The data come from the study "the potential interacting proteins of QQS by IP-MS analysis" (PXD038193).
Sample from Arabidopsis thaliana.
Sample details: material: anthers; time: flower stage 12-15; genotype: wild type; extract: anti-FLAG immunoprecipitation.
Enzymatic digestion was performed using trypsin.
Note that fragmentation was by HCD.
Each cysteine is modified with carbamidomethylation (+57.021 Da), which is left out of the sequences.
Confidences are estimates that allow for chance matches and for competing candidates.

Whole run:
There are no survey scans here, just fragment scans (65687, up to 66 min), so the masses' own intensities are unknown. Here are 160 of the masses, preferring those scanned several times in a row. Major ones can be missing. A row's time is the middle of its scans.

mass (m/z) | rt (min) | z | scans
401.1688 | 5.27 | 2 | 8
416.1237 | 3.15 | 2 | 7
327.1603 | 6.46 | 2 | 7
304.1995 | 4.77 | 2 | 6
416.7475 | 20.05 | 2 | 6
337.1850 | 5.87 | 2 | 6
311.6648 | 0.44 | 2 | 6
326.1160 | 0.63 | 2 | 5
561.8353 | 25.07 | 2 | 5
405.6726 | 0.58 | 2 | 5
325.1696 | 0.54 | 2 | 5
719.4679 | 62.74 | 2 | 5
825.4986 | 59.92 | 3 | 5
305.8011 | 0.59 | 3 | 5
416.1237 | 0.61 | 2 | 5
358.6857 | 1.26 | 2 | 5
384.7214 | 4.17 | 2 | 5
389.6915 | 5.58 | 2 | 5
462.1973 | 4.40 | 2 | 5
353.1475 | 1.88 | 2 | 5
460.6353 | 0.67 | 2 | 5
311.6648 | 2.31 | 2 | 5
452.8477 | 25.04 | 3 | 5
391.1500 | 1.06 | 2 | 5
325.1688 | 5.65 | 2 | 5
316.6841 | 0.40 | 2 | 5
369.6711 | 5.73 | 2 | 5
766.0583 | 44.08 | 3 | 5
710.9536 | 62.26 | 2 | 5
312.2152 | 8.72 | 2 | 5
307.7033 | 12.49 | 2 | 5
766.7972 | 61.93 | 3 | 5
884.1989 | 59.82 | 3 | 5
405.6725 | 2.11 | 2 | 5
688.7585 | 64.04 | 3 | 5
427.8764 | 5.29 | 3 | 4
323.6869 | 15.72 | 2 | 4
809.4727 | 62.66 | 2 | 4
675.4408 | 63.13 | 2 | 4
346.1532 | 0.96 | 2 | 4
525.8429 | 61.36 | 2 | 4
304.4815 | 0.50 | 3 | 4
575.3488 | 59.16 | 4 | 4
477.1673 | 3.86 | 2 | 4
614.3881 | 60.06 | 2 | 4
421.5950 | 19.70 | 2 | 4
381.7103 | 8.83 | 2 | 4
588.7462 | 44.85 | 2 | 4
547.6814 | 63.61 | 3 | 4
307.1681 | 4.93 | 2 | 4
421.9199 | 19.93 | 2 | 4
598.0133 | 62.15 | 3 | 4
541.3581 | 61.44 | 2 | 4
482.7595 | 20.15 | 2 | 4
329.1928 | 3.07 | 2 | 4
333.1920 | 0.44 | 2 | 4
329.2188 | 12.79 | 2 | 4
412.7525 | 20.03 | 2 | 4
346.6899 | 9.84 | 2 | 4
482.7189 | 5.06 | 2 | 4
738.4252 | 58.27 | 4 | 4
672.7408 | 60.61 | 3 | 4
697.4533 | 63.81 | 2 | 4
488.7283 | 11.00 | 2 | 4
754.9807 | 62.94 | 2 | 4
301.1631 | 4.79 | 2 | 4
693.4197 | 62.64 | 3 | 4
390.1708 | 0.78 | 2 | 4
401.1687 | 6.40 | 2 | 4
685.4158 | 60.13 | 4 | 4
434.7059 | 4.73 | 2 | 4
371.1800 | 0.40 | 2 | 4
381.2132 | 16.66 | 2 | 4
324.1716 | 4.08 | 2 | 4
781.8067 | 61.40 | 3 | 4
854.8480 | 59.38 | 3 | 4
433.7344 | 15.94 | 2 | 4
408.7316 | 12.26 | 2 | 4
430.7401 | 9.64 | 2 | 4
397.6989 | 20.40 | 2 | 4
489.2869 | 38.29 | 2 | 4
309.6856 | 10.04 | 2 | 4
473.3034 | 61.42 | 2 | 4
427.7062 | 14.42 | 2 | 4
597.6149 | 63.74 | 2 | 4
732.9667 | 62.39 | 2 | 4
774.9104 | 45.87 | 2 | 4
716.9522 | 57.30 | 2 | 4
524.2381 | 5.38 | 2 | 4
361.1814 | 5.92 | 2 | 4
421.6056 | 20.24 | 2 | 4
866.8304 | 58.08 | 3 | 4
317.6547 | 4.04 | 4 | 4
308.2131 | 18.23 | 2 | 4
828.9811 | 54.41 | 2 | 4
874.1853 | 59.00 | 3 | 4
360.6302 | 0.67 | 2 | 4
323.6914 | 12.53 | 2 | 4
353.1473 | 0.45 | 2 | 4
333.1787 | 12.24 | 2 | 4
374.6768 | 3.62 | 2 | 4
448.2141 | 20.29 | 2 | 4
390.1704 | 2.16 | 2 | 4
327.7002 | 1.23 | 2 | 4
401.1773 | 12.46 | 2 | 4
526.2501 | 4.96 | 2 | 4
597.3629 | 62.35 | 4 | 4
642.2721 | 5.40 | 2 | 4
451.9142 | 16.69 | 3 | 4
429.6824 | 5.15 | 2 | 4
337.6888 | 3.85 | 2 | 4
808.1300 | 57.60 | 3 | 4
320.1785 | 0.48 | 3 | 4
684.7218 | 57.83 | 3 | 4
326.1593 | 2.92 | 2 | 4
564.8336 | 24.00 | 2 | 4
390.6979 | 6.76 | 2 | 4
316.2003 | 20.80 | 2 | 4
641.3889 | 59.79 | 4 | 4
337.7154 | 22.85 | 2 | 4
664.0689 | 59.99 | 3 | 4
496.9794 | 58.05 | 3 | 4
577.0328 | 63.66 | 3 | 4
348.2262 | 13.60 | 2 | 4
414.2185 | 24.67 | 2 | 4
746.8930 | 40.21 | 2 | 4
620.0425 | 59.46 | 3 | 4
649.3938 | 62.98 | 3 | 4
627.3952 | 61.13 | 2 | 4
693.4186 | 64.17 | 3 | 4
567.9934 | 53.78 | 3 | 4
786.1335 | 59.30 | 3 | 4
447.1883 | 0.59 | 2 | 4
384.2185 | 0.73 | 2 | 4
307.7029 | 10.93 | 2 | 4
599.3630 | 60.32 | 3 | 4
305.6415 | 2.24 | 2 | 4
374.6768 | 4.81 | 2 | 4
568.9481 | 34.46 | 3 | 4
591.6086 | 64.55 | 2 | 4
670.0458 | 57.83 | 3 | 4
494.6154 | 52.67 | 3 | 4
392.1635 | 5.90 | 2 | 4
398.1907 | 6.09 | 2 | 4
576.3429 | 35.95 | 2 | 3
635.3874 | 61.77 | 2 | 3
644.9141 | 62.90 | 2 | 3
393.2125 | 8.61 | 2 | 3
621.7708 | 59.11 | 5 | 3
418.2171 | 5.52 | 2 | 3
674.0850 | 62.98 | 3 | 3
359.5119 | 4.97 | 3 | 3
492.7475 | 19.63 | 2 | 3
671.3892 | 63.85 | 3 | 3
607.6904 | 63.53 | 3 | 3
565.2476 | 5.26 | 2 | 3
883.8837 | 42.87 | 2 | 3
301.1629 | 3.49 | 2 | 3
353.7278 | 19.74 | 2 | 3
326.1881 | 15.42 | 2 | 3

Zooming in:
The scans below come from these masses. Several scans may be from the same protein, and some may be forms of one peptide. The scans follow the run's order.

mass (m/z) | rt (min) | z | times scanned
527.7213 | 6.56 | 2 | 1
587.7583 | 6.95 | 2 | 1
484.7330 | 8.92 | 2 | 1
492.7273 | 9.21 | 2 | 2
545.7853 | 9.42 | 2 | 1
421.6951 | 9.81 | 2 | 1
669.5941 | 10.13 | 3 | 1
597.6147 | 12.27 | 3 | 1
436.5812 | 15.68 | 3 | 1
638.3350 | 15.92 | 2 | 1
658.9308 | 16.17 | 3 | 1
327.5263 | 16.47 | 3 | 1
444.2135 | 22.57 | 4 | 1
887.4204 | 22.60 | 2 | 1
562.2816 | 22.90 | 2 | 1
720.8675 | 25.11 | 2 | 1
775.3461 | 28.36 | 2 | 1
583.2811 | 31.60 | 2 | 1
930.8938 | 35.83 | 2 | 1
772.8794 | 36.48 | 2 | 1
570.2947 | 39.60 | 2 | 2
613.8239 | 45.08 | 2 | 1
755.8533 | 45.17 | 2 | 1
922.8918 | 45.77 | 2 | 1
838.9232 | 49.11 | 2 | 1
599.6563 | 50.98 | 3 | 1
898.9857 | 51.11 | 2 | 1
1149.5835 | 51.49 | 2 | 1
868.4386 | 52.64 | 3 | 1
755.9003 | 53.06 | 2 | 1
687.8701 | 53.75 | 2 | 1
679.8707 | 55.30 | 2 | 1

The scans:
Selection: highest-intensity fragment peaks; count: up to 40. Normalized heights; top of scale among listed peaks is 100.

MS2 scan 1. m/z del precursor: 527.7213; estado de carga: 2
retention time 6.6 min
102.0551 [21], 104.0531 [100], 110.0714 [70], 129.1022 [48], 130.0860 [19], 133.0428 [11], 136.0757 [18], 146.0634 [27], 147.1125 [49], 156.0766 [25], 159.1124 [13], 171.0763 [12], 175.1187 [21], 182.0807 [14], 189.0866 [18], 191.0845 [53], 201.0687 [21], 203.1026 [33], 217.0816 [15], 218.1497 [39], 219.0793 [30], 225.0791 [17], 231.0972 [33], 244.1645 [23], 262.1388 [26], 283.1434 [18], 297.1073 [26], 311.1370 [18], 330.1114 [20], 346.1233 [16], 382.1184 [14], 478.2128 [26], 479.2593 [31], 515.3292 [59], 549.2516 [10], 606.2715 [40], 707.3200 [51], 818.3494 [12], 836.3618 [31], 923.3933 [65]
Best match: MSETGASEDK
Match probability: 0.99
Other possibilities: none close
Protein: Tricyclene synthase, chloroplastic (TPS10, Q9ZUH4)
Peak identities: {"102.06": "Imm-E", "104.05": "Imm-M", "129.10": "y1-H2O", "130.09": "y1-NH3", "147.11": "y1", "189.09": "int. SE-CO", "191.08": "a2", "201.07": "b2-H2O", "203.10": "int. ET-CO", "217.08": "int. SE", "219.08": "b2", "231.10": "int. ET", "262.14": "y2", "330.11": "b3-H2O", "478.21": "y4", "549.25": "y5", "606.27": "y6", "707.32": "y7", "818.35": "y8-H2O", "836.36": "y8", "923.39": "y9"}

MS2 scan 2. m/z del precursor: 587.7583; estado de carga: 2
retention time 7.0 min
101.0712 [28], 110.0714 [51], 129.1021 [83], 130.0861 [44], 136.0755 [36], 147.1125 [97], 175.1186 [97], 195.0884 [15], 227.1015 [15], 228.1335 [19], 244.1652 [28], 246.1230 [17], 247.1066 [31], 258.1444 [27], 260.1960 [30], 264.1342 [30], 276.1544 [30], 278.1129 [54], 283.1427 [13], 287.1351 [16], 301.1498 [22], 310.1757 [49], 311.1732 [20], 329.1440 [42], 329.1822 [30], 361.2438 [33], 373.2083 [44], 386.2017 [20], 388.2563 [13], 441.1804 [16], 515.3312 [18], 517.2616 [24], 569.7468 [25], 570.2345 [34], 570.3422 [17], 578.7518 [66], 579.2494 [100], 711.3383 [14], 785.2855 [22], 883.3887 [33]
Best match: QYGDGHGSPEK
Match probability: 0.99
Other possibilities: none close
Protein: Tricyclene synthase, chloroplastic (TPS10, Q9ZUH4)
Peak identities: {"101.07": "a1", "110.07": "Imm-H", "129.10": "y1-H2O", "130.09": "y1-NH3", "136.08": "Imm-Y", "147.11": "y1", "195.09": "int. GH", "227.10": "int. PE", "258.14": "y2-H2O", "264.13": "a2", "276.15": "y2", "373.21": "y3", "441.18": "b9-H2O^2", "517.26": "y5", "578.75": "parent-H2O^2", "579.25": "parent-NH3^2", "711.34": "y7", "785.29": "b8-NH3", "883.39": "y9"}

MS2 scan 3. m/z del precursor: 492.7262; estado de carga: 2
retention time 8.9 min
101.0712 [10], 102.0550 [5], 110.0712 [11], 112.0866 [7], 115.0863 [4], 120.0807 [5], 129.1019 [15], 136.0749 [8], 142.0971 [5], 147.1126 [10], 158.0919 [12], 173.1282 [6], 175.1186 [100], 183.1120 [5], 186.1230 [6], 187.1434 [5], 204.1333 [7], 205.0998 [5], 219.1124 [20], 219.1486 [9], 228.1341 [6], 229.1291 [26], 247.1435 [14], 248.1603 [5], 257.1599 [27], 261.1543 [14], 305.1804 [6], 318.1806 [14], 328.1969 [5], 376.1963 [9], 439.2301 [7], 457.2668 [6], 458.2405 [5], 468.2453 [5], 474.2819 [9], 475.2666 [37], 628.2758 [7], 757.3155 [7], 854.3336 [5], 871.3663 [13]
Best match: INECYTGK
Match probability: 0.99
Other possibilities: none close
Protein: Carotenoid 9,10(9',10')-cleavage dioxygenase 1 (CCD1, O65572)
Peak identities: {"102.06": "Imm-E", "129.10": "y1-H2O", "136.07": "Imm-Y", "147.11": "y1", "186.12": "y2-H2O", "204.13": "y2", "228.13": "b2", "305.18": "y3", "468.25": "y4", "628.28": "y5", "757.32": "y6", "854.33": "y7-NH3", "871.37": "y7"}

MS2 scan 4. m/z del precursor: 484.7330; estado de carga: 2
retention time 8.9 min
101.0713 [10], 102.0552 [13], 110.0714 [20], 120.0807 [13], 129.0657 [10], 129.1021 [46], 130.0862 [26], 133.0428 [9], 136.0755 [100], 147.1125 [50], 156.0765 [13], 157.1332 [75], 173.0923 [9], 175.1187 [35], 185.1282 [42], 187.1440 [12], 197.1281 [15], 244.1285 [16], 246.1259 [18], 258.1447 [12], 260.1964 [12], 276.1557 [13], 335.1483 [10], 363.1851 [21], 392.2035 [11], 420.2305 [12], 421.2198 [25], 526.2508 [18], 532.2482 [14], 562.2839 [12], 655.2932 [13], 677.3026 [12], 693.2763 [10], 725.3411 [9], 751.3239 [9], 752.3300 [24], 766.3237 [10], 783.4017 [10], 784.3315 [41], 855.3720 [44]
Best match: LAEEYSEK
Match probability: 0.99
Other possibilities: none close
Protein: Glutathione S-transferase F8, chloroplastic (GSTF8, Q96266)
Peak identities: {"102.06": "Imm-E", "129.10": "y1-H2O", "130.09": "y1-NH3", "136.08": "Imm-Y", "147.11": "y1", "157.13": "a2", "185.13": "b2", "258.14": "y2-H2O", "276.16": "y2", "363.19": "y3", "526.25": "y4", "655.29": "y5", "766.32": "y6-H2O", "784.33": "y6", "855.37": "y7"}

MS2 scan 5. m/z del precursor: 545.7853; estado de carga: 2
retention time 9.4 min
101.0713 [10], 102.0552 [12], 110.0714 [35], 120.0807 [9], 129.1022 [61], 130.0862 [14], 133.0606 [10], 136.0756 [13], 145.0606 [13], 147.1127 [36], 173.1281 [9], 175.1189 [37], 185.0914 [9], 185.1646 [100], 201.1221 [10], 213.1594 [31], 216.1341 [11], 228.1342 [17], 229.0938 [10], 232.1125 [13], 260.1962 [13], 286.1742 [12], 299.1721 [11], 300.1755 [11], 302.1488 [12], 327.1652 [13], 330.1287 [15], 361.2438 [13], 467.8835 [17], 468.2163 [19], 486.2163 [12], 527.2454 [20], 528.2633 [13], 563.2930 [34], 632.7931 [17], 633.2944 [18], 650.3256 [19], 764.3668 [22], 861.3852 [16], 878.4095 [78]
Best match: VINNSPQYR
Match probability: 0.99
Other possibilities: none close
Protein: Homoarginine-6-hydroxylase 2-ODD-C23.1 (2ODDC23.1, Q84MB6)
Peak identities: {"101.07": "Imm-Q", "136.08": "Imm-Y", "175.12": "y1", "185.09": "int. SP", "185.16": "a2", "213.16": "b2", "228.13": "int. IN", "229.09": "int. NN", "563.29": "y4", "633.29": "y5-NH3", "650.33": "y5", "764.37": "y6", "861.39": "y7-NH3", "878.41": "y7"}

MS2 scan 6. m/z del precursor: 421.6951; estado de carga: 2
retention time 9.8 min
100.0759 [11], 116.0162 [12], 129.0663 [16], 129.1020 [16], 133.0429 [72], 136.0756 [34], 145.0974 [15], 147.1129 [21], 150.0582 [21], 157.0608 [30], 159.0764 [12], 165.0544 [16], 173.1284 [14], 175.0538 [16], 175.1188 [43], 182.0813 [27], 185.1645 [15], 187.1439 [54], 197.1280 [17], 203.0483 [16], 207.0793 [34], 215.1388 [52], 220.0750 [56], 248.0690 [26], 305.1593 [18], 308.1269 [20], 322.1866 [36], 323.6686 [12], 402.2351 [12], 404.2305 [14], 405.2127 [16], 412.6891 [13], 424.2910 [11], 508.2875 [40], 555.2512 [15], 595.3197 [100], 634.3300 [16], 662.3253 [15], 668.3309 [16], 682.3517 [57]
Best match: CSSSVFR
Match probability: 0.98
Other possibilities: none close
Protein: Tricyclene synthase, chloroplastic (TPS10, Q9ZUH4)
Peak identities: {"133.04": "a1", "175.12": "y1", "220.08": "a2", "248.07": "b2", "305.16": "y2-NH3", "322.19": "y2", "404.23": "y3-NH3", "412.69": "parent-H2O^2", "508.29": "y4", "595.32": "y5", "682.35": "y6"}

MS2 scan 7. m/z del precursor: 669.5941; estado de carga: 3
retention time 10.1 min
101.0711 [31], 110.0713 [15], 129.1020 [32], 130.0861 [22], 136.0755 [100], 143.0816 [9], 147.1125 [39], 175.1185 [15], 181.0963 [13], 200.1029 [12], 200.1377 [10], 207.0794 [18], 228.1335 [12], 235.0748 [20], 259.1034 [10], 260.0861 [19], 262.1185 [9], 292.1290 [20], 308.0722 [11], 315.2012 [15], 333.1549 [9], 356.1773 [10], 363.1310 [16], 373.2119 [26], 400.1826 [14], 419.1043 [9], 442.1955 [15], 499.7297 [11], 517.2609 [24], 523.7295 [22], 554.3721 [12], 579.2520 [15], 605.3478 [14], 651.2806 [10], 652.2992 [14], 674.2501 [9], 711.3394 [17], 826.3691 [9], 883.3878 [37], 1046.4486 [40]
Relative to scan 2, the neutral mass is about 832.26 Da heavier. Recurring here: that scan's y1, y3, y5, y7 and y9.
Best match: M[+15.9949]SQCM[+15.9949]YQYGDGHGSPEK
Match probability: 0.99
Other possibilities: none close
Protein: Tricyclene synthase, chloroplastic (TPS10, Q9ZUH4)
Peak identities: {"101.07": "Imm-Q", "110.07": "Imm-H", "129.10": "y1-H2O", "130.09": "y1-NH3", "136.08": "Imm-Y", "147.11": "y1", "207.08": "a2", "235.07": "b2", "292.13": "int. YQ", "308.07": "int. CM[+15.9949]", "356.18": "y7^2", "363.13": "b3", "373.21": "y3", "442.20": "y9^2", "517.26": "y5", "523.73": "y10^2", "579.25": "y11-NH3^2", "711.34": "y7", "826.37": "y8", "883.39": "y9", "1046.45": "y10"}

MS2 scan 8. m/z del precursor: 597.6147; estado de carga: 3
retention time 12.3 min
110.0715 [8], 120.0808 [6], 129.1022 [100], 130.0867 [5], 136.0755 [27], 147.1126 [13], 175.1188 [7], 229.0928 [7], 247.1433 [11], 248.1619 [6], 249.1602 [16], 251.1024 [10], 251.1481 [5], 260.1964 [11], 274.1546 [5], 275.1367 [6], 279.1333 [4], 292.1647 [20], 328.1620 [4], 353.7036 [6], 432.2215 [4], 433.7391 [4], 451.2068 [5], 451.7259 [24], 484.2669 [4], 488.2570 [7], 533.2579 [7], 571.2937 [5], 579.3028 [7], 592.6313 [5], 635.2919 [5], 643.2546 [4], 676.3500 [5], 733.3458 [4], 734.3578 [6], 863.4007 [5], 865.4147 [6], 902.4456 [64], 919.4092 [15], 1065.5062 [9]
Best match: SGHKPNLEEYM[+15.9949]QNAR isolated at M+1
Match probability: 0.80
Other possibilities: something else, 0.20
Protein: Tricyclene synthase, chloroplastic (TPS10, Q9ZUH4), if the peptide is right
Peak identities: {"110.07": "Imm-H", "136.08": "Imm-Y", "175.12": "y1", "432.22": "b8^2", "488.26": "y4", "571.29": "y5-CH4SO", "635.29": "y5", "734.36": "y6-CH4SO", "863.40": "y7-CH4SO"}

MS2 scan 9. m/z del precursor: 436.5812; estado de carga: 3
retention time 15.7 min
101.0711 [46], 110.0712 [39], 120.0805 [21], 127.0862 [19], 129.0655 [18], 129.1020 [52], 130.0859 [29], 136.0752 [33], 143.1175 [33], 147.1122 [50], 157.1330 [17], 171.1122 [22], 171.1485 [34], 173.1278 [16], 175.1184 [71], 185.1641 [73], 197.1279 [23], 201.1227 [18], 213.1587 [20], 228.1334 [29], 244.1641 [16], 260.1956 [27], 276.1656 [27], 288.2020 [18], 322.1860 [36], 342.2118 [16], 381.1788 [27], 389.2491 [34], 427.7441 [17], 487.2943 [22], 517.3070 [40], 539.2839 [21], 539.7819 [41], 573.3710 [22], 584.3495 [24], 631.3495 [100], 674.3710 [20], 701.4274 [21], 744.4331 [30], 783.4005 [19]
Best match: IVQAIHQEELK
Match probability: 0.75
Other possibilities: something else, 0.25
Protein: Tricyclene synthase, chloroplastic (TPS10, Q9ZUH4), if the peptide is right
Peak identities: {"101.07": "Imm-Q", "110.07": "Imm-H", "129.10": "y1-H2O", "130.09": "y1-NH3", "147.11": "y1", "185.16": "a2", "213.16": "b2", "260.20": "y2", "322.19": "int. AIH", "539.28": "y9-H2O^2", "539.78": "y9-NH3^2", "783.40": "y6"}

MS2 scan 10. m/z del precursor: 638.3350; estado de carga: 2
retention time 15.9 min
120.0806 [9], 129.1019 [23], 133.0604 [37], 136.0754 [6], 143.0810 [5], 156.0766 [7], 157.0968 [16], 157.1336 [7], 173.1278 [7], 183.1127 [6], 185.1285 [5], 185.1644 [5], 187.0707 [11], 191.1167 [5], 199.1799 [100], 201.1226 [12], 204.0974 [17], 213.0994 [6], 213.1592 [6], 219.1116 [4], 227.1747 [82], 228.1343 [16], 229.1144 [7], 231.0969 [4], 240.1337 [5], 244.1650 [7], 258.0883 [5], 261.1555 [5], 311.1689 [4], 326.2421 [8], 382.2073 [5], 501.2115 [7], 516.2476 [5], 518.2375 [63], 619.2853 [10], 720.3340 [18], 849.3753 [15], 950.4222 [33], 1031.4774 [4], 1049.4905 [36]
Best match: IIVTETTPCNK
Match probability: 0.99
Other possibilities: none close
Protein: Tricyclene synthase, chloroplastic (TPS10, Q9ZUH4)
Peak identities: {"129.10": "y1-H2O", "173.13": "int. VT-CO", "183.11": "int. VT-H2O", "185.16": "int. IV-CO", "199.18": "a2", "201.12": "int. VT", "213.16": "int. IV", "227.17": "b2", "231.10": "int. TE", "258.09": "int. PC", "261.16": "y2", "326.24": "b3", "501.21": "y4-NH3", "516.25": "y9-H2O^2", "518.24": "y4", "619.29": "y5", "720.33": "y6", "849.38": "y7", "950.42": "y8", "1031.48": "y9-H2O", "1049.49": "y9"}

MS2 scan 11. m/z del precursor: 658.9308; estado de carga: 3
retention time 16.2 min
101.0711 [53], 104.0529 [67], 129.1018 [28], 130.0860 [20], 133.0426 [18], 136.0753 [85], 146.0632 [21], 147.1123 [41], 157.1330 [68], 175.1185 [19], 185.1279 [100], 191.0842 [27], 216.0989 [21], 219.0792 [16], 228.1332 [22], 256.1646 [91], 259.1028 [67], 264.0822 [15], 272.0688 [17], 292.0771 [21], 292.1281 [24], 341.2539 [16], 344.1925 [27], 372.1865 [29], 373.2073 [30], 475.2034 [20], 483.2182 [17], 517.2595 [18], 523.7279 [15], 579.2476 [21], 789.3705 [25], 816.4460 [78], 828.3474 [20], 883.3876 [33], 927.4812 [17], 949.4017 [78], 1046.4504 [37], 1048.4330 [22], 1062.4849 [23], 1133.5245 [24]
Compared with scan 7, this peptide measures about 31.99 Da lighter. Recurring here: that scan's y1, y3, y5, y9, y10 and y10^2.
Best match: MSQCMYQYGDGHGSPEK
Match probability: 0.90
Other possibilities: none close
Protein: Tricyclene synthase, chloroplastic (TPS10, Q9ZUH4)
Peak identities: {"101.07": "Imm-Q", "104.05": "Imm-M", "129.10": "y1-H2O", "130.09": "y1-NH3", "133.04": "Imm-C(cam)", "136.08": "Imm-Y", "147.11": "y1", "191.08": "a2", "219.08": "b2", "373.21": "y3", "517.26": "y5", "523.73": "y10^2", "579.25": "y11-NH3^2", "883.39": "y9", "1046.45": "y10"}
Likely interfering peptide: IAAICNDANVEK [z=2] - b2 185.13, b3 256.16, y7 789.37, y8 949.40, y9 1062.48, y10 1133.52

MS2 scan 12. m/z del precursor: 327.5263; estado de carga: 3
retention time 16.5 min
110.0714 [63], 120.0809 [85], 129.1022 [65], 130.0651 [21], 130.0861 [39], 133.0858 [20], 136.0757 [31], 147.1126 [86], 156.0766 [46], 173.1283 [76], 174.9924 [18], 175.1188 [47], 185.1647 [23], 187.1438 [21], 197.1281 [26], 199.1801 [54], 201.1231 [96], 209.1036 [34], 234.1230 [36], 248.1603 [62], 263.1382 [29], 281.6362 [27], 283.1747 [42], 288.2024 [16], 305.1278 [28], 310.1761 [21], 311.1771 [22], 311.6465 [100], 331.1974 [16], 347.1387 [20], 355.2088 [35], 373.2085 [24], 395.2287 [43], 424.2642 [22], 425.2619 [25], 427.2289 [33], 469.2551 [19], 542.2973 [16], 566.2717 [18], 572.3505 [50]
Best match: SIAHGINLR
Match probability: 0.99
Other possibilities: none close
Protein: AMP deaminase (AMPD, O80452)
Peak identities: {"110.07": "Imm-H", "173.13": "a2", "175.12": "y1", "201.12": "b2", "288.20": "y2", "355.21": "y6^2", "572.35": "y5"}

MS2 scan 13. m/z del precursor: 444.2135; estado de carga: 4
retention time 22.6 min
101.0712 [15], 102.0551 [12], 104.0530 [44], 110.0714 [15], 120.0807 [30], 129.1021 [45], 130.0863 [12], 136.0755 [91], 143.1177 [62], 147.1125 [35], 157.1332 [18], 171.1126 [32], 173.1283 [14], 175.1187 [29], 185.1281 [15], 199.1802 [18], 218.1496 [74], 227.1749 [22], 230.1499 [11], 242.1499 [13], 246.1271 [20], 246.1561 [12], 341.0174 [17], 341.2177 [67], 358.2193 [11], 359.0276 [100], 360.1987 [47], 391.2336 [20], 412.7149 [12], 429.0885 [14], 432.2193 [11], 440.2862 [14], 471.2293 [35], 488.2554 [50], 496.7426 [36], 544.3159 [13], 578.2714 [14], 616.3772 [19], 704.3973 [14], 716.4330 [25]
Best match: SGHKPNLEEYMQNAR
Match probability: 0.99
Other possibilities: none close
Protein: Tricyclene synthase, chloroplastic (TPS10, Q9ZUH4)
Peak identities: {"101.07": "Imm-Q", "102.06": "Imm-E", "104.05": "Imm-M", "110.07": "Imm-H", "136.08": "Imm-Y", "175.12": "y1", "246.16": "y2", "360.20": "y3", "432.22": "b8^2", "471.23": "y4-NH3", "488.26": "y4", "496.74": "b9^2", "578.27": "b10^2"}

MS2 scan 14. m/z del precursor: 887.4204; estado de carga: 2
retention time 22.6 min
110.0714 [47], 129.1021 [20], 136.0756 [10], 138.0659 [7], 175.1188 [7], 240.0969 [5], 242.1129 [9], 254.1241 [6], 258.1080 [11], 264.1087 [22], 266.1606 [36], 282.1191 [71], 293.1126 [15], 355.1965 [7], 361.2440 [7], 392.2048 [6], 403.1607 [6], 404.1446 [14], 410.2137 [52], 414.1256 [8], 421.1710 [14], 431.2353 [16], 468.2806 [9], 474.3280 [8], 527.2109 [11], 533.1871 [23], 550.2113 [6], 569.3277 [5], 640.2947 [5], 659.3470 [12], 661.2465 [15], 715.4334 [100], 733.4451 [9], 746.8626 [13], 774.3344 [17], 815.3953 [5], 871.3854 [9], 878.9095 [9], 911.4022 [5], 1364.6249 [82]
Best match: SGHKPNLEEYMQNAR
Match probability: 0.90
Other possibilities: none close
Protein: Tricyclene synthase, chloroplastic (TPS10, Q9ZUH4)
Peak identities: {"110.07": "Imm-H", "136.08": "Imm-Y", "175.12": "y1", "254.12": "a3", "264.11": "b3-H2O", "266.16": "int. HK", "282.12": "b3", "293.11": "int. EY", "392.20": "b4-H2O", "410.21": "b4", "746.86": "y12^2", "815.40": "y13^2", "878.91": "parent-NH3^2", "911.40": "y7", "1364.62": "y11"}

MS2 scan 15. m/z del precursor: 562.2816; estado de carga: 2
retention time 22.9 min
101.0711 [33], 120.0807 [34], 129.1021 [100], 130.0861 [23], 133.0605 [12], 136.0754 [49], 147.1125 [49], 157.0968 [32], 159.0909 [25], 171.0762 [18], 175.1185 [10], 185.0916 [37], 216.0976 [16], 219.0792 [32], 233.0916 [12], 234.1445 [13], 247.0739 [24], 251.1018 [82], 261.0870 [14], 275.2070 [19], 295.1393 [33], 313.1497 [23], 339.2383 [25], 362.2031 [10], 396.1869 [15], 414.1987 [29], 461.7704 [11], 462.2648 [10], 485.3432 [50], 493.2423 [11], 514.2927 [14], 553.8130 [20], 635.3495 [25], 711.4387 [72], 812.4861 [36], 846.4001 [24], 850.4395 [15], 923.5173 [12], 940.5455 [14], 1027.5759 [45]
Best match: QVFSDLEASK
Match probability: 0.35
Other possibilities: WSSQPYLSR, 0.15; something else, 0.50
Protein: AMP deaminase (AMPD, O80452), if the peptide is right
Peak identities for the leading candidate: {"101.07": "a1", "120.08": "Imm-F", "129.10": "y1-H2O", "130.09": "y1-NH3", "147.11": "y1", "234.14": "y2"}

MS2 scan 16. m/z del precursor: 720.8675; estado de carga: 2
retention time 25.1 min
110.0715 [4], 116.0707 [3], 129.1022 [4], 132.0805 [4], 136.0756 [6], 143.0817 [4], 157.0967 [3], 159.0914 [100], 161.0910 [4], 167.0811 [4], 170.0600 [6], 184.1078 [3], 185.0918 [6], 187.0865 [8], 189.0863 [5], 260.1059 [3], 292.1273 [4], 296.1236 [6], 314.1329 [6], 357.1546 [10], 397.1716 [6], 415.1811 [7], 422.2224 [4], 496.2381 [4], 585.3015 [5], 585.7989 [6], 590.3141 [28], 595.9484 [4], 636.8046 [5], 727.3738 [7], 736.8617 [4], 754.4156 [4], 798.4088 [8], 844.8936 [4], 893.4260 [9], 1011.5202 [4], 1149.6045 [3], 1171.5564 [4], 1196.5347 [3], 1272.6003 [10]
Best match: YQAFAQTLQQSR
Match probability: 0.45
Other possibilities: something else, 0.55
Protein: Cell division control protein 48 homolog A (CDC48A, P54609) (or a close relative), if the peptide is right
Peak identities: {"136.08": "Imm-Y", "292.13": "b2", "422.22": "y7-NH3^2", "1149.60": "y10"}

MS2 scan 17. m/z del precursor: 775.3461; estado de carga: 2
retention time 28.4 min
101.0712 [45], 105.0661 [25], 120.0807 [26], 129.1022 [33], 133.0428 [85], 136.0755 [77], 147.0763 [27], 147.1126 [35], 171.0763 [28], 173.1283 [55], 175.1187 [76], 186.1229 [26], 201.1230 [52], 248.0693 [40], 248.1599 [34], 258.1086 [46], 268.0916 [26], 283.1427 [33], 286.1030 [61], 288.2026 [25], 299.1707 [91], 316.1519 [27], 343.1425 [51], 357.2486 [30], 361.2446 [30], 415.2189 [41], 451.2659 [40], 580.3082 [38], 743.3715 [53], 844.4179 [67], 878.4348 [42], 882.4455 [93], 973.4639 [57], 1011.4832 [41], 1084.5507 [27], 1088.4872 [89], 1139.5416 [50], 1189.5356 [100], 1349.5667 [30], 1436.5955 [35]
Best match: ISCTDETYEYLR
Match probability: 0.99
Other possibilities: none close
Protein: Vacuolar fusion protein MON1 homolog (MON1, Q9SKN1)
Peak identities: {"133.04": "Imm-C(cam)", "136.08": "Imm-Y", "173.13": "a2", "175.12": "y1", "201.12": "b2", "248.07": "int. SC", "288.20": "y2", "343.14": "b3-H2O", "451.27": "y3", "580.31": "y4", "743.37": "y5", "844.42": "y6", "973.46": "y7", "1088.49": "y8", "1189.54": "y9", "1349.57": "y10", "1436.60": "y11"}

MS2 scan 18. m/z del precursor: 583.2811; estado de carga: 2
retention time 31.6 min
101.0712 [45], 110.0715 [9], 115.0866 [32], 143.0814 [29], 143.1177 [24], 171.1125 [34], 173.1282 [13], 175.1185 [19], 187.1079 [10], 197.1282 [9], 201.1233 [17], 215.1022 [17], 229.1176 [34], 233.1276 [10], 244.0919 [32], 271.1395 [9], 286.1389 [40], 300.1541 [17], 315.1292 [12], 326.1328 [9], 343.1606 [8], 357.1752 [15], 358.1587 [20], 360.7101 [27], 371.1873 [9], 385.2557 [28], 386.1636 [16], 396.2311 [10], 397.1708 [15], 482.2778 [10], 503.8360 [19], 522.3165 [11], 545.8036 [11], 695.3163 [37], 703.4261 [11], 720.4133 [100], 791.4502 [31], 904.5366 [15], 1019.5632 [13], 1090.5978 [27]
Best match: LDELPEYMR
Match probability: 0.90
Other possibilities: none close
Protein: Tricyclene synthase, chloroplastic (TPS10, Q9ZUH4)
Peak identities: {"175.12": "y1", "201.12": "a2", "229.12": "b2", "358.16": "b3", "695.32": "y5"}
Likely interfering peptide: AAQDVAVADLAPTHPIR [z=3] - b2 143.08, b3 271.14, y3 385.26, y4 522.32, y6 720.41, y7 791.45, y8 904.54, y9 1019.56, y10 1090.60

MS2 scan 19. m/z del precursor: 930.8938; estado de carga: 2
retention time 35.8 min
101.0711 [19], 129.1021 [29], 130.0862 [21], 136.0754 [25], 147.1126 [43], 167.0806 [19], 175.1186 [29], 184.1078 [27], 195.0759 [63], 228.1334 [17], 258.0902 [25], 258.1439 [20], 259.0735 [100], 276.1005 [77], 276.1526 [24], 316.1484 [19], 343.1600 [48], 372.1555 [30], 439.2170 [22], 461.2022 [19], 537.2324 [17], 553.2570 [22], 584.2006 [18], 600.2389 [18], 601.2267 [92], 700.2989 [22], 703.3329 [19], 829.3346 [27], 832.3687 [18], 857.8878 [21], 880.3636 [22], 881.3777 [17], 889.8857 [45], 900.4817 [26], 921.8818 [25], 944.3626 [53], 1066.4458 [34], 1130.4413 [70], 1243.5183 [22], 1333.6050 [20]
Best match: QM[+15.9949]INDLWDEM[+15.9949]NYEK
Match probability: 0.99
Other possibilities: none close
Protein: Tricyclene synthase, chloroplastic (TPS10, Q9ZUH4)
Peak identities: {"101.07": "a1", "129.10": "y1-H2O", "130.09": "y1-NH3", "136.08": "Imm-Y", "147.11": "y1", "228.13": "int. IN", "258.09": "b2-H2O", "258.14": "y2-H2O", "259.07": "b2-NH3", "276.10": "b2", "276.15": "y2", "343.16": "int. IND", "372.16": "b3-NH3", "439.22": "y3", "553.26": "y4", "600.24": "b5-H2O", "601.23": "b5-NH3", "700.30": "y5", "829.33": "y6", "880.36": "y7-CH4SO", "921.88": "parent-H2O^2", "944.36": "y7", "1066.45": "y8-CH4SO", "1130.44": "y8", "1243.52": "y9"}

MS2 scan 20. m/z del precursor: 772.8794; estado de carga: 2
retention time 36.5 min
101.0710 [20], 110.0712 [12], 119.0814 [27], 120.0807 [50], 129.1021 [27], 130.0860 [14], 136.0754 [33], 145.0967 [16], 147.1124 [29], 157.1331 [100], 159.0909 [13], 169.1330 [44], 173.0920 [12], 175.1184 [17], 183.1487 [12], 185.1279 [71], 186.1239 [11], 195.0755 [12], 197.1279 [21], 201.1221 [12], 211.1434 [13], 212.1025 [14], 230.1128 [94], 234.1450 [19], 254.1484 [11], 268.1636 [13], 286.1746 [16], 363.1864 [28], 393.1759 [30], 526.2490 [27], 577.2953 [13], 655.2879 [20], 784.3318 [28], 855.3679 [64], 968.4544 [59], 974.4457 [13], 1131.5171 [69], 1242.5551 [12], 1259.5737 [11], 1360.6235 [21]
Compared with scan 4, the neutral mass is about 576.29 Da heavier. Shared peaks include scan 4's y1, y3, y4, y5, y6 and y7.
Best match: AITQYLAEEYSEK
Match probability: 0.99
Other possibilities: none close
Protein: Glutathione S-transferase F8, chloroplastic (GSTF8, Q96266)
Peak identities: {"101.07": "Imm-Q", "129.10": "y1-H2O", "130.09": "y1-NH3", "136.08": "Imm-Y", "147.11": "y1", "157.13": "a2", "185.13": "b2", "212.10": "int. TQ-H2O", "230.11": "int. TQ", "268.16": "b3-H2O", "286.17": "b3", "363.19": "y3", "393.18": "int. TQY", "526.25": "y4", "577.30": "b5", "655.29": "y5", "784.33": "y6", "855.37": "y7", "968.45": "y8", "1131.52": "y9", "1242.56": "y10-NH3", "1259.57": "y10", "1360.62": "y11"}

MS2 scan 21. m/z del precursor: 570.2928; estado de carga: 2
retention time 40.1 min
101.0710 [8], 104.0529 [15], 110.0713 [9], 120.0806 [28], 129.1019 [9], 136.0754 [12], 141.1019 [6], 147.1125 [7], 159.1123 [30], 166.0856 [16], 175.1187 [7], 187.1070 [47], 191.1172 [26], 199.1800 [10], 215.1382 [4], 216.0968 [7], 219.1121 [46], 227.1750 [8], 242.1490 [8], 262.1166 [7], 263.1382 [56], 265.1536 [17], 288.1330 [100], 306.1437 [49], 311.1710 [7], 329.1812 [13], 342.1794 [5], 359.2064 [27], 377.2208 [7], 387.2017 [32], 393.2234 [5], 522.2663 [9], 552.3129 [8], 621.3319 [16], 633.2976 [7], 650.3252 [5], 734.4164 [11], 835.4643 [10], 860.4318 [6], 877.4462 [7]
Best match: QEAHLALNPF
Match probability: 0.45
Other possibilities: something else, 0.55
Protein: Glutathione S-transferase F8, chloroplastic (GSTF8, Q96266), if the peptide is right
Peak identities: {"101.07": "a1", "110.07": "Imm-H", "120.08": "Imm-F", "166.09": "y1", "263.14": "y2", "393.22": "int. AHLA", "633.30": "b6-NH3", "650.33": "b6", "860.43": "b8-NH3", "877.45": "b8"}

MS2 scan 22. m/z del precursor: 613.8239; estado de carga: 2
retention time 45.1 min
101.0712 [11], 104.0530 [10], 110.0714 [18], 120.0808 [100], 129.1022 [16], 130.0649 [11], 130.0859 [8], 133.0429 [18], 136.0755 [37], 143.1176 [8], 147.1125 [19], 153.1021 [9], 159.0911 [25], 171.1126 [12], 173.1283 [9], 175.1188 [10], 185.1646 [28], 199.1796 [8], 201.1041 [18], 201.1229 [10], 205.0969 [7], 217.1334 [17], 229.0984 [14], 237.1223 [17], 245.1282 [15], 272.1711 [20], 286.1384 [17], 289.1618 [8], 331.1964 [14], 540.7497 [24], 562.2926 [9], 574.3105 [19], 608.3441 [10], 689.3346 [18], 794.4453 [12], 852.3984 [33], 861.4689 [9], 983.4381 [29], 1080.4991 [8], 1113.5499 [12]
Best match: IGDFSVSQVFK
Match probability: 0.99
Other possibilities: none close
Protein: Serine/threonine-protein kinase GRIK1 (GRIK1, Q93V58) (or a close relative)
Peak identities: {"101.07": "Imm-Q", "120.08": "Imm-F", "129.10": "y1-H2O", "130.09": "y1-NH3", "143.12": "a2", "147.11": "y1", "153.10": "b2-H2O", "171.11": "b2", "286.14": "b3", "608.34": "y5", "794.45": "y7", "1113.55": "y10"}
Likely interfering peptide: FPMYDWVGGR [z=2] - y1 175.12, b2 245.13, y3 289.16, y5 574.31, y6 689.33, y7 852.40, y8 983.44

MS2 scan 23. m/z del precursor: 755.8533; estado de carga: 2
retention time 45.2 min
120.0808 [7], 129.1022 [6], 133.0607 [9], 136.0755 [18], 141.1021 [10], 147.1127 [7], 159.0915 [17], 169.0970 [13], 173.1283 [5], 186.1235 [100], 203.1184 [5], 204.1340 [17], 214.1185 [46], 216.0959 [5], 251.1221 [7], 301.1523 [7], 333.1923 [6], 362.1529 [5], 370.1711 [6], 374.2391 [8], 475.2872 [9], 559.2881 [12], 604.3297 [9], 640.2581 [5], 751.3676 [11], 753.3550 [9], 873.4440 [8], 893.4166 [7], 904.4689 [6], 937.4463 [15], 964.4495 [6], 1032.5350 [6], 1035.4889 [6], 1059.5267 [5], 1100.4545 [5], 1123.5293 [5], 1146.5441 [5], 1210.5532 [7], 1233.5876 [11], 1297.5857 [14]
Best match: NVSSWWM[+15.9949]ETGLGK
Match probability: 0.99
Other possibilities: none close
Protein: Tricyclene synthase, chloroplastic (TPS10, Q9ZUH4)
Peak identities: {"129.10": "y1-H2O", "147.11": "y1", "159.09": "Imm-W", "186.12": "a2", "204.13": "y2", "214.12": "b2", "301.15": "b3", "370.17": "b4-H2O", "374.24": "y4", "475.29": "y5", "604.33": "y6", "751.37": "y7", "873.44": "y8-CH4SO", "937.45": "y8", "1059.53": "y9-CH4SO", "1123.53": "y9", "1210.55": "y10", "1233.59": "y11-CH4SO", "1297.59": "y11"}

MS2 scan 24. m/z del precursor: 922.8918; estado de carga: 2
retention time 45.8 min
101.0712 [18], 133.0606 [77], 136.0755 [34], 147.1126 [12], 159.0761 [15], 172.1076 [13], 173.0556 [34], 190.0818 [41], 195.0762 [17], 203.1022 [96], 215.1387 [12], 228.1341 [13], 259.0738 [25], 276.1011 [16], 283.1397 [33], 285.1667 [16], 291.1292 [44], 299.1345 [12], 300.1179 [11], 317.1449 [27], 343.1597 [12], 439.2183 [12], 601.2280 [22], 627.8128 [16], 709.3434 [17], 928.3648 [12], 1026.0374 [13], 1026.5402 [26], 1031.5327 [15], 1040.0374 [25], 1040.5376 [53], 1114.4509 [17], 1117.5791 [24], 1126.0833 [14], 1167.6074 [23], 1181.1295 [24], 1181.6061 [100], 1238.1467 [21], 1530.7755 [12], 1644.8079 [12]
Relative to scan 19, this peptide measures about 16.00 Da lighter. Shared peaks include that scan's b2, y1 and y3. Shifted by that mass: scan 19's y7 to 928.36, y8 to 1114.45.
Best match: QM[+15.9949]INDLWDEMNYEK
Match probability: 0.90
Other possibilities: none close
Protein: Tricyclene synthase, chloroplastic (TPS10, Q9ZUH4)
Peak identities: {"101.07": "a1", "136.08": "Imm-Y", "147.11": "y1", "259.07": "b2-NH3", "276.10": "b2", "439.22": "y3", "601.23": "b5-NH3", "928.36": "y7", "1114.45": "y8"}

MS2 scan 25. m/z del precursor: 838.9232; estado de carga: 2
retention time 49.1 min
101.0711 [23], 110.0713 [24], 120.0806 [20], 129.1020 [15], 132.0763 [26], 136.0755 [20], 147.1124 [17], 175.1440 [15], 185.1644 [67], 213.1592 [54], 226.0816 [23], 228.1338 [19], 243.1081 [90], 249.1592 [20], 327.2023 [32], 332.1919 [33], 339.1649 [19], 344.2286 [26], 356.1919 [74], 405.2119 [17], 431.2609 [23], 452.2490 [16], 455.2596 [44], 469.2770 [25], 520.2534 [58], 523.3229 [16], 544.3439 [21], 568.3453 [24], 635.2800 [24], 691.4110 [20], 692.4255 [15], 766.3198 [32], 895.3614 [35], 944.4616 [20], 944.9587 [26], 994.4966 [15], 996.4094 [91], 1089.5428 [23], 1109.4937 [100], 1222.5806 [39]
Best match: VLNQLLTEMDGMNAK
Match probability: 0.99
Other possibilities: none close
Protein: Cell division control protein 48 homolog A (CDC48A, P54609) (or a close relative)
Peak identities: {"101.07": "Imm-Q", "129.10": "y1-H2O", "147.11": "y1", "185.16": "a2", "213.16": "b2", "228.13": "int. LN", "243.11": "int. NQ", "327.20": "b3", "332.19": "y3", "356.19": "int. LNQ", "455.26": "b4", "469.28": "int. LNQL", "520.25": "y5", "568.35": "b5", "635.28": "y6", "766.32": "y7", "895.36": "y8", "996.41": "y9", "1109.49": "y10", "1222.58": "y11"}

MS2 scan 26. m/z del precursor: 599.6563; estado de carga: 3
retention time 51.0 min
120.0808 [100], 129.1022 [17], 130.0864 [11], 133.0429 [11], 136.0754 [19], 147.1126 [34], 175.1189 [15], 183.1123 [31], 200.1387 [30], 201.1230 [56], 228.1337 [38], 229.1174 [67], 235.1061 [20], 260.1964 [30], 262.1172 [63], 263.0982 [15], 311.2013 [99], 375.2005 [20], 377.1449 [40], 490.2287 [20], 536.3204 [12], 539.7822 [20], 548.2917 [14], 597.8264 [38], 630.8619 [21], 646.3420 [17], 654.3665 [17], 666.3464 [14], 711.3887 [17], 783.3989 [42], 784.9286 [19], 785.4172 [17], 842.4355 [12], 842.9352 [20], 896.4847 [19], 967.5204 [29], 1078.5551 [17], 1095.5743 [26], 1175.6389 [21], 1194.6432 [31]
Best match: IDFNIVQAIHQEELK
Match probability: 0.99
Other possibilities: none close
Protein: Tricyclene synthase, chloroplastic (TPS10, Q9ZUH4)
Peak identities: {"120.08": "Imm-F", "129.10": "y1-H2O", "130.09": "y1-NH3", "147.11": "y1", "200.14": "int. NI-CO", "201.12": "a2", "228.13": "int. NI", "229.12": "b2", "260.20": "y2", "262.12": "int. FN", "375.20": "int. FNI", "377.14": "int. DFN", "490.23": "b4", "539.78": "y9-NH3^2", "548.29": "y9^2", "597.83": "y10^2", "646.34": "y5", "654.37": "y11^2", "711.39": "y12^2", "783.40": "y6", "784.93": "y13^2", "842.44": "y14^2", "842.94": "y14^2 13C", "896.48": "y7", "967.52": "y8", "1078.56": "y9-NH3", "1095.57": "y9", "1194.64": "y10"}

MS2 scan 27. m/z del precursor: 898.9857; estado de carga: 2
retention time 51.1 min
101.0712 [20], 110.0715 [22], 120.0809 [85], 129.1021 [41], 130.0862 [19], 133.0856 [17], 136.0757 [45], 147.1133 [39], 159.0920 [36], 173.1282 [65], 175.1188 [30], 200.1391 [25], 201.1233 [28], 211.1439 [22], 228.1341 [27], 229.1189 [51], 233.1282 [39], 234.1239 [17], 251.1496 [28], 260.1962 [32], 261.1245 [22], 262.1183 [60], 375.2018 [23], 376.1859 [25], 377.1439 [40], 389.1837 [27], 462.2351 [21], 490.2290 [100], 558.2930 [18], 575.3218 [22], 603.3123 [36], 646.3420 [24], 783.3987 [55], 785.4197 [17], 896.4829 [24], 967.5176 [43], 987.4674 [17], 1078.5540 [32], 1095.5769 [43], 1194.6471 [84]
The same neutral mass as scan 26, at another charge and at about the same time. Shared peaks include scan 26's y1, y2, y5, y6, y7, y8, y9 and y10.
Best match: IDFNIVQAIHQEELK
Match probability: 0.99
Other possibilities: none close
Protein: Tricyclene synthase, chloroplastic (TPS10, Q9ZUH4)
Peak identities: {"101.07": "Imm-Q", "110.07": "Imm-H", "120.08": "Imm-F", "129.10": "y1-H2O", "130.09": "y1-NH3", "147.11": "y1", "200.14": "int. NI-CO", "201.12": "a2", "228.13": "int. NI", "229.12": "b2", "234.12": "int. FN-CO", "251.15": "int. IH", "260.20": "y2", "262.12": "int. FN", "375.20": "int. FNI", "376.19": "b3", "377.14": "int. DFN", "462.24": "a4", "490.23": "b4", "575.32": "a5", "603.31": "b5", "646.34": "y5", "783.40": "y6", "896.48": "y7", "967.52": "y8", "1078.55": "y9-NH3", "1095.58": "y9", "1194.65": "y10"}

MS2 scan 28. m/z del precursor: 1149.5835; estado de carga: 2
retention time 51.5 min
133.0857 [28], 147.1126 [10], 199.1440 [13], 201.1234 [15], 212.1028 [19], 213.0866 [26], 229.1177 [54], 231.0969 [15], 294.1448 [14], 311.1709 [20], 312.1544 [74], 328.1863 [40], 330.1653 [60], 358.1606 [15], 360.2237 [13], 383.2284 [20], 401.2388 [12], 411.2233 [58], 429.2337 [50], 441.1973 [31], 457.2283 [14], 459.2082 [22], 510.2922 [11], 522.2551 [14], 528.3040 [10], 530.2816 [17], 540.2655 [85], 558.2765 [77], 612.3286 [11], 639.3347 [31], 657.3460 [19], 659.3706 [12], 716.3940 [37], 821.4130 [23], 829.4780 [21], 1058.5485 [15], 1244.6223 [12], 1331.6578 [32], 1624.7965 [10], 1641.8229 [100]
Best match: ETVVEVPNVSWNDIGGLENVK
Match probability: 0.99
Other possibilities: none close
Protein: Cell division control protein 48 homolog A (CDC48A, P54609)
Peak identities: {"147.11": "y1", "199.14": "int. VV", "201.12": "int. TV", "212.10": "int. PN", "213.09": "b2-H2O", "229.12": "int. VE", "231.10": "b2", "311.17": "int. VPN", "312.15": "b3-H2O", "328.19": "int. VVE", "330.17": "b3", "360.22": "y3", "401.24": "a4", "411.22": "b4-H2O", "429.23": "b4", "530.28": "a5", "540.27": "b5-H2O", "558.28": "b5", "639.33": "b6-H2O", "657.35": "b6", "659.37": "y6", "716.39": "y7", "821.41": "y15^2", "829.48": "y8", "1058.55": "y10", "1244.62": "y11", "1331.66": "y12", "1624.80": "y15-NH3", "1641.82": "y15"}

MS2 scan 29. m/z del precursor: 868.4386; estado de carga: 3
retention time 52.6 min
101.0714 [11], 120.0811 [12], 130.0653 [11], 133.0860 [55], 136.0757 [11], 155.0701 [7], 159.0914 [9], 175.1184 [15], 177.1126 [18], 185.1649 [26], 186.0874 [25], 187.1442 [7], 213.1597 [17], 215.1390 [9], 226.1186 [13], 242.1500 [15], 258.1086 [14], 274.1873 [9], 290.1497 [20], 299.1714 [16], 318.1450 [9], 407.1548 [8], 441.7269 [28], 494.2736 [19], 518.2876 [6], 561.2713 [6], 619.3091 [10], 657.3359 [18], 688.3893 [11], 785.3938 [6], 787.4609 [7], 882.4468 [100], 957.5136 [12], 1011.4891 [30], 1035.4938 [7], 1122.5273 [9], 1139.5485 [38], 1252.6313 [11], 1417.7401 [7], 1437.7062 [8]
Best match: IVENYFWTIGQIQEPQYGYVR
Match probability: 0.99
Other possibilities: none close
Protein: Tricyclene synthase, chloroplastic (TPS10, Q9ZUH4)
Peak identities: {"101.07": "Imm-Q", "120.08": "Imm-F", "136.08": "Imm-Y", "159.09": "Imm-W", "175.12": "y1", "185.16": "a2", "186.09": "int. GQ", "187.14": "int. TI-CO", "213.16": "b2", "215.14": "int. TI", "226.12": "int. PQ", "242.15": "int. QI", "258.11": "int. QE", "274.19": "y2", "299.17": "int. IGQ", "407.15": "int. ENY", "441.73": "y7^2", "494.27": "y4", "561.27": "y9-H2O^2", "619.31": "b5", "657.34": "y5", "785.39": "y6", "882.45": "y7", "1011.49": "y8", "1035.49": "b8-H2O", "1122.53": "y9-NH3", "1139.55": "y9", "1252.63": "y10", "1437.71": "y12"}

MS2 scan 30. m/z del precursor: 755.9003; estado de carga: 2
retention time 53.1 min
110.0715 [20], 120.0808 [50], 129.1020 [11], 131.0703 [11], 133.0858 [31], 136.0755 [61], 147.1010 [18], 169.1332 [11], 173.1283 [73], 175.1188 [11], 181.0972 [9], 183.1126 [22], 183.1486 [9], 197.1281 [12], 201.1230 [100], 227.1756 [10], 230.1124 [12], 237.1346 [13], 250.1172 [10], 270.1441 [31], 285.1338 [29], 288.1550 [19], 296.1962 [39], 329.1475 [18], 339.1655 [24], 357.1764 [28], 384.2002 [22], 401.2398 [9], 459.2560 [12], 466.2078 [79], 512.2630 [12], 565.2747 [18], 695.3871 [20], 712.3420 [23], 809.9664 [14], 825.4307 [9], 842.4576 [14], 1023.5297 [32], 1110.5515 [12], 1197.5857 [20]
Best match: ISISSPTIFVHFY
Match probability: 0.99
Other possibilities: none close
Protein: Tricyclene synthase, chloroplastic (TPS10, Q9ZUH4)
Peak identities: {"110.07": "Imm-H", "120.08": "Imm-F", "136.08": "Imm-Y", "173.13": "a2", "183.11": "b2-H2O", "201.12": "b2", "237.13": "int. VH", "270.14": "int. SIS-H2O", "285.13": "int. HF", "288.16": "int. SIS", "296.20": "b3-H2O", "329.15": "y2", "384.20": "int. FVH", "401.24": "b4", "459.26": "int. PTIF", "466.21": "y3", "512.26": "y8^2", "565.27": "y4", "695.39": "int. PTIFVH", "712.34": "y5", "825.43": "y6", "1023.53": "y8", "1110.55": "y9", "1197.59": "y10"}

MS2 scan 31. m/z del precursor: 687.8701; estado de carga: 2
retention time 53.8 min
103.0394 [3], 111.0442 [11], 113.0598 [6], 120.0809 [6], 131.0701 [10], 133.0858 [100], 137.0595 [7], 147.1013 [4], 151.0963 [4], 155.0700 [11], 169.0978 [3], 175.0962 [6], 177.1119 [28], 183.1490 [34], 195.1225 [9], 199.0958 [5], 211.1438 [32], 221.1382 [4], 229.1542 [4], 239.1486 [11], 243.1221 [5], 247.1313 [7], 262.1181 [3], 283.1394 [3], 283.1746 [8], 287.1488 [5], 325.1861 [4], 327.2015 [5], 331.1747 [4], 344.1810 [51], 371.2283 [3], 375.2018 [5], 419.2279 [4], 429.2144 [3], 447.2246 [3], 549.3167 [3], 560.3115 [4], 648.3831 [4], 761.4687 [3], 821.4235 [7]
Best match: VM[+15.9949]SLLFNPIPLD
Match probability: 0.90
Other possibilities: none close
Protein: Tricyclene synthase, chloroplastic (TPS10, Q9ZUH4)
Peak identities: {"120.08": "Imm-F", "247.13": "y2", "344.18": "y3", "429.21": "b4-H2O", "447.22": "b4", "560.31": "b5", "821.42": "b7"}

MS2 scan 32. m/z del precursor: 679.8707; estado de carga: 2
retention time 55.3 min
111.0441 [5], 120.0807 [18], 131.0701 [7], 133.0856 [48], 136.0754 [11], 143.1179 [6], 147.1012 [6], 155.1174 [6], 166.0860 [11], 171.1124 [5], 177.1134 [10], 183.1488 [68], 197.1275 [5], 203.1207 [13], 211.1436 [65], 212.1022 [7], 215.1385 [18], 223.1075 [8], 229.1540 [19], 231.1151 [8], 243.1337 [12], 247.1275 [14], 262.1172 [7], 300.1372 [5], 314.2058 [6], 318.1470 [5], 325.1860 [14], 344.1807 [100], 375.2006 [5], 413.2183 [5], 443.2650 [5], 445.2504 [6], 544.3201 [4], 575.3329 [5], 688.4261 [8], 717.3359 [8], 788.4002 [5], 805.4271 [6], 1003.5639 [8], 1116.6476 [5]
Relative to scan 31, the neutral mass is about 16.00 Da lighter. Shared peaks include scan 31's y2 and y3. Shifted by that mass: scan 31's b5 to 544.32, b7 to 805.43.
Best match: VMSLLFNPIPLD
Match probability: 0.99
Other possibilities: none close
Protein: Tricyclene synthase, chloroplastic (TPS10, Q9ZUH4)
Peak identities: {"120.08": "Imm-F", "203.12": "a2", "231.12": "b2", "247.13": "y2", "300.14": "b3-H2O", "314.21": "int. SLL", "318.15": "b3", "325.19": "int. NPI", "344.18": "y3", "375.20": "int. LFN", "413.22": "b4-H2O", "544.32": "b5", "788.40": "b7-NH3", "805.43": "b7"}

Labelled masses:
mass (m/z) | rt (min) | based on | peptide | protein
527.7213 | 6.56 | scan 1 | MSETGASEDK | TPS10
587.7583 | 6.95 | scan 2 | QYGDGHGSPEK | TPS10
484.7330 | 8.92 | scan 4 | LAEEYSEK | GSTF8
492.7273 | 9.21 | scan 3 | INECYTGK | CCD1
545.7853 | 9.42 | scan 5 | VINNSPQYR | 2ODDC23.1
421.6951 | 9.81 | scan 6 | CSSSVFR | TPS10
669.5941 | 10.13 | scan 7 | M[+15.9949]SQCM[+15.9949]YQYGDGHGSPEK | TPS10
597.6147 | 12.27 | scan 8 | SGHKPNLEEYM[+15.9949]QNAR isolated at M+1 (uncertain) | TPS10, if the peptide is right
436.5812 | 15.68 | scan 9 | IVQAIHQEELK (uncertain) | TPS10, if the peptide is right
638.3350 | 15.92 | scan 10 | IIVTETTPCNK | TPS10
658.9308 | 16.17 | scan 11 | MSQCMYQYGDGHGSPEK | TPS10
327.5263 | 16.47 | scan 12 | SIAHGINLR | AMPD
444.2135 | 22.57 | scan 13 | SGHKPNLEEYMQNAR | TPS10
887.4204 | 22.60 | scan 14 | SGHKPNLEEYMQNAR | TPS10
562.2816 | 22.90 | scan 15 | QVFSDLEASK (only a guess) | AMPD, if the peptide is right
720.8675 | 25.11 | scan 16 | YQAFAQTLQQSR (only a guess) | CDC48A (or a close relative), if the peptide is right
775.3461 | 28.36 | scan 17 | ISCTDETYEYLR | MON1
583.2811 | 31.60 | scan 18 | LDELPEYMR | TPS10
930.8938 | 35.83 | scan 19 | QM[+15.9949]INDLWDEM[+15.9949]NYEK | TPS10
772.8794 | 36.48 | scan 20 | AITQYLAEEYSEK | GSTF8
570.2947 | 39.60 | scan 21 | QEAHLALNPF (only a guess) | GSTF8, if the peptide is right
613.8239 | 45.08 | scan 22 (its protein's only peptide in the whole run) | IGDFSVSQVFK | GRIK1 (or a close relative) (rests on one peptide)
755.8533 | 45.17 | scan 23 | NVSSWWM[+15.9949]ETGLGK | TPS10
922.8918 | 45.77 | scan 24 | QM[+15.9949]INDLWDEMNYEK | TPS10
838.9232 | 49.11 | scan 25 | VLNQLLTEMDGMNAK | CDC48A (or a close relative)
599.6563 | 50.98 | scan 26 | IDFNIVQAIHQEELK | TPS10
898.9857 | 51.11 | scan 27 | IDFNIVQAIHQEELK | TPS10
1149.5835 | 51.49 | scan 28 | ETVVEVPNVSWNDIGGLENVK | CDC48A
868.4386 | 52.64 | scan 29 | IVENYFWTIGQIQEPQYGYVR | TPS10
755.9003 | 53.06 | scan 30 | ISISSPTIFVHFY | TPS10
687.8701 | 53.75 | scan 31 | VM[+15.9949]SLLFNPIPLD | TPS10
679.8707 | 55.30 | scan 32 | VMSLLFNPIPLD | TPS10

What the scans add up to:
- Scans 1, 2, 6, 7, 10, 11, 13, 14, 18, 19, 23, 24, 26, 27, 29, 30, 31 and 32: 13 peptides of Tricyclene synthase, chloroplastic (TPS10, Q9ZUH4). These scans cover residues 30-40, 269-296, 305-325, 366-374, 423-450, 475-481, 506-515, 522-535, 557-573 and 580-591 of its 591 residues. Scans 8 and 9 may belong here too.
- Scans 4 and 20: 2 peptides of Glutathione S-transferase F8, chloroplastic (GSTF8, Q96266). These scans cover residues 118-130 of its 263 residues. Scan 21 may belong here too.
- Scans 25 and 28: 2 peptides of Cell division control protein 48 homolog A (CDC48A, P54609). These scans cover residues 469-489 and 604-618 of its 809 residues. 1 of the peptides could also come from a close relative. Scan 16 may belong here too.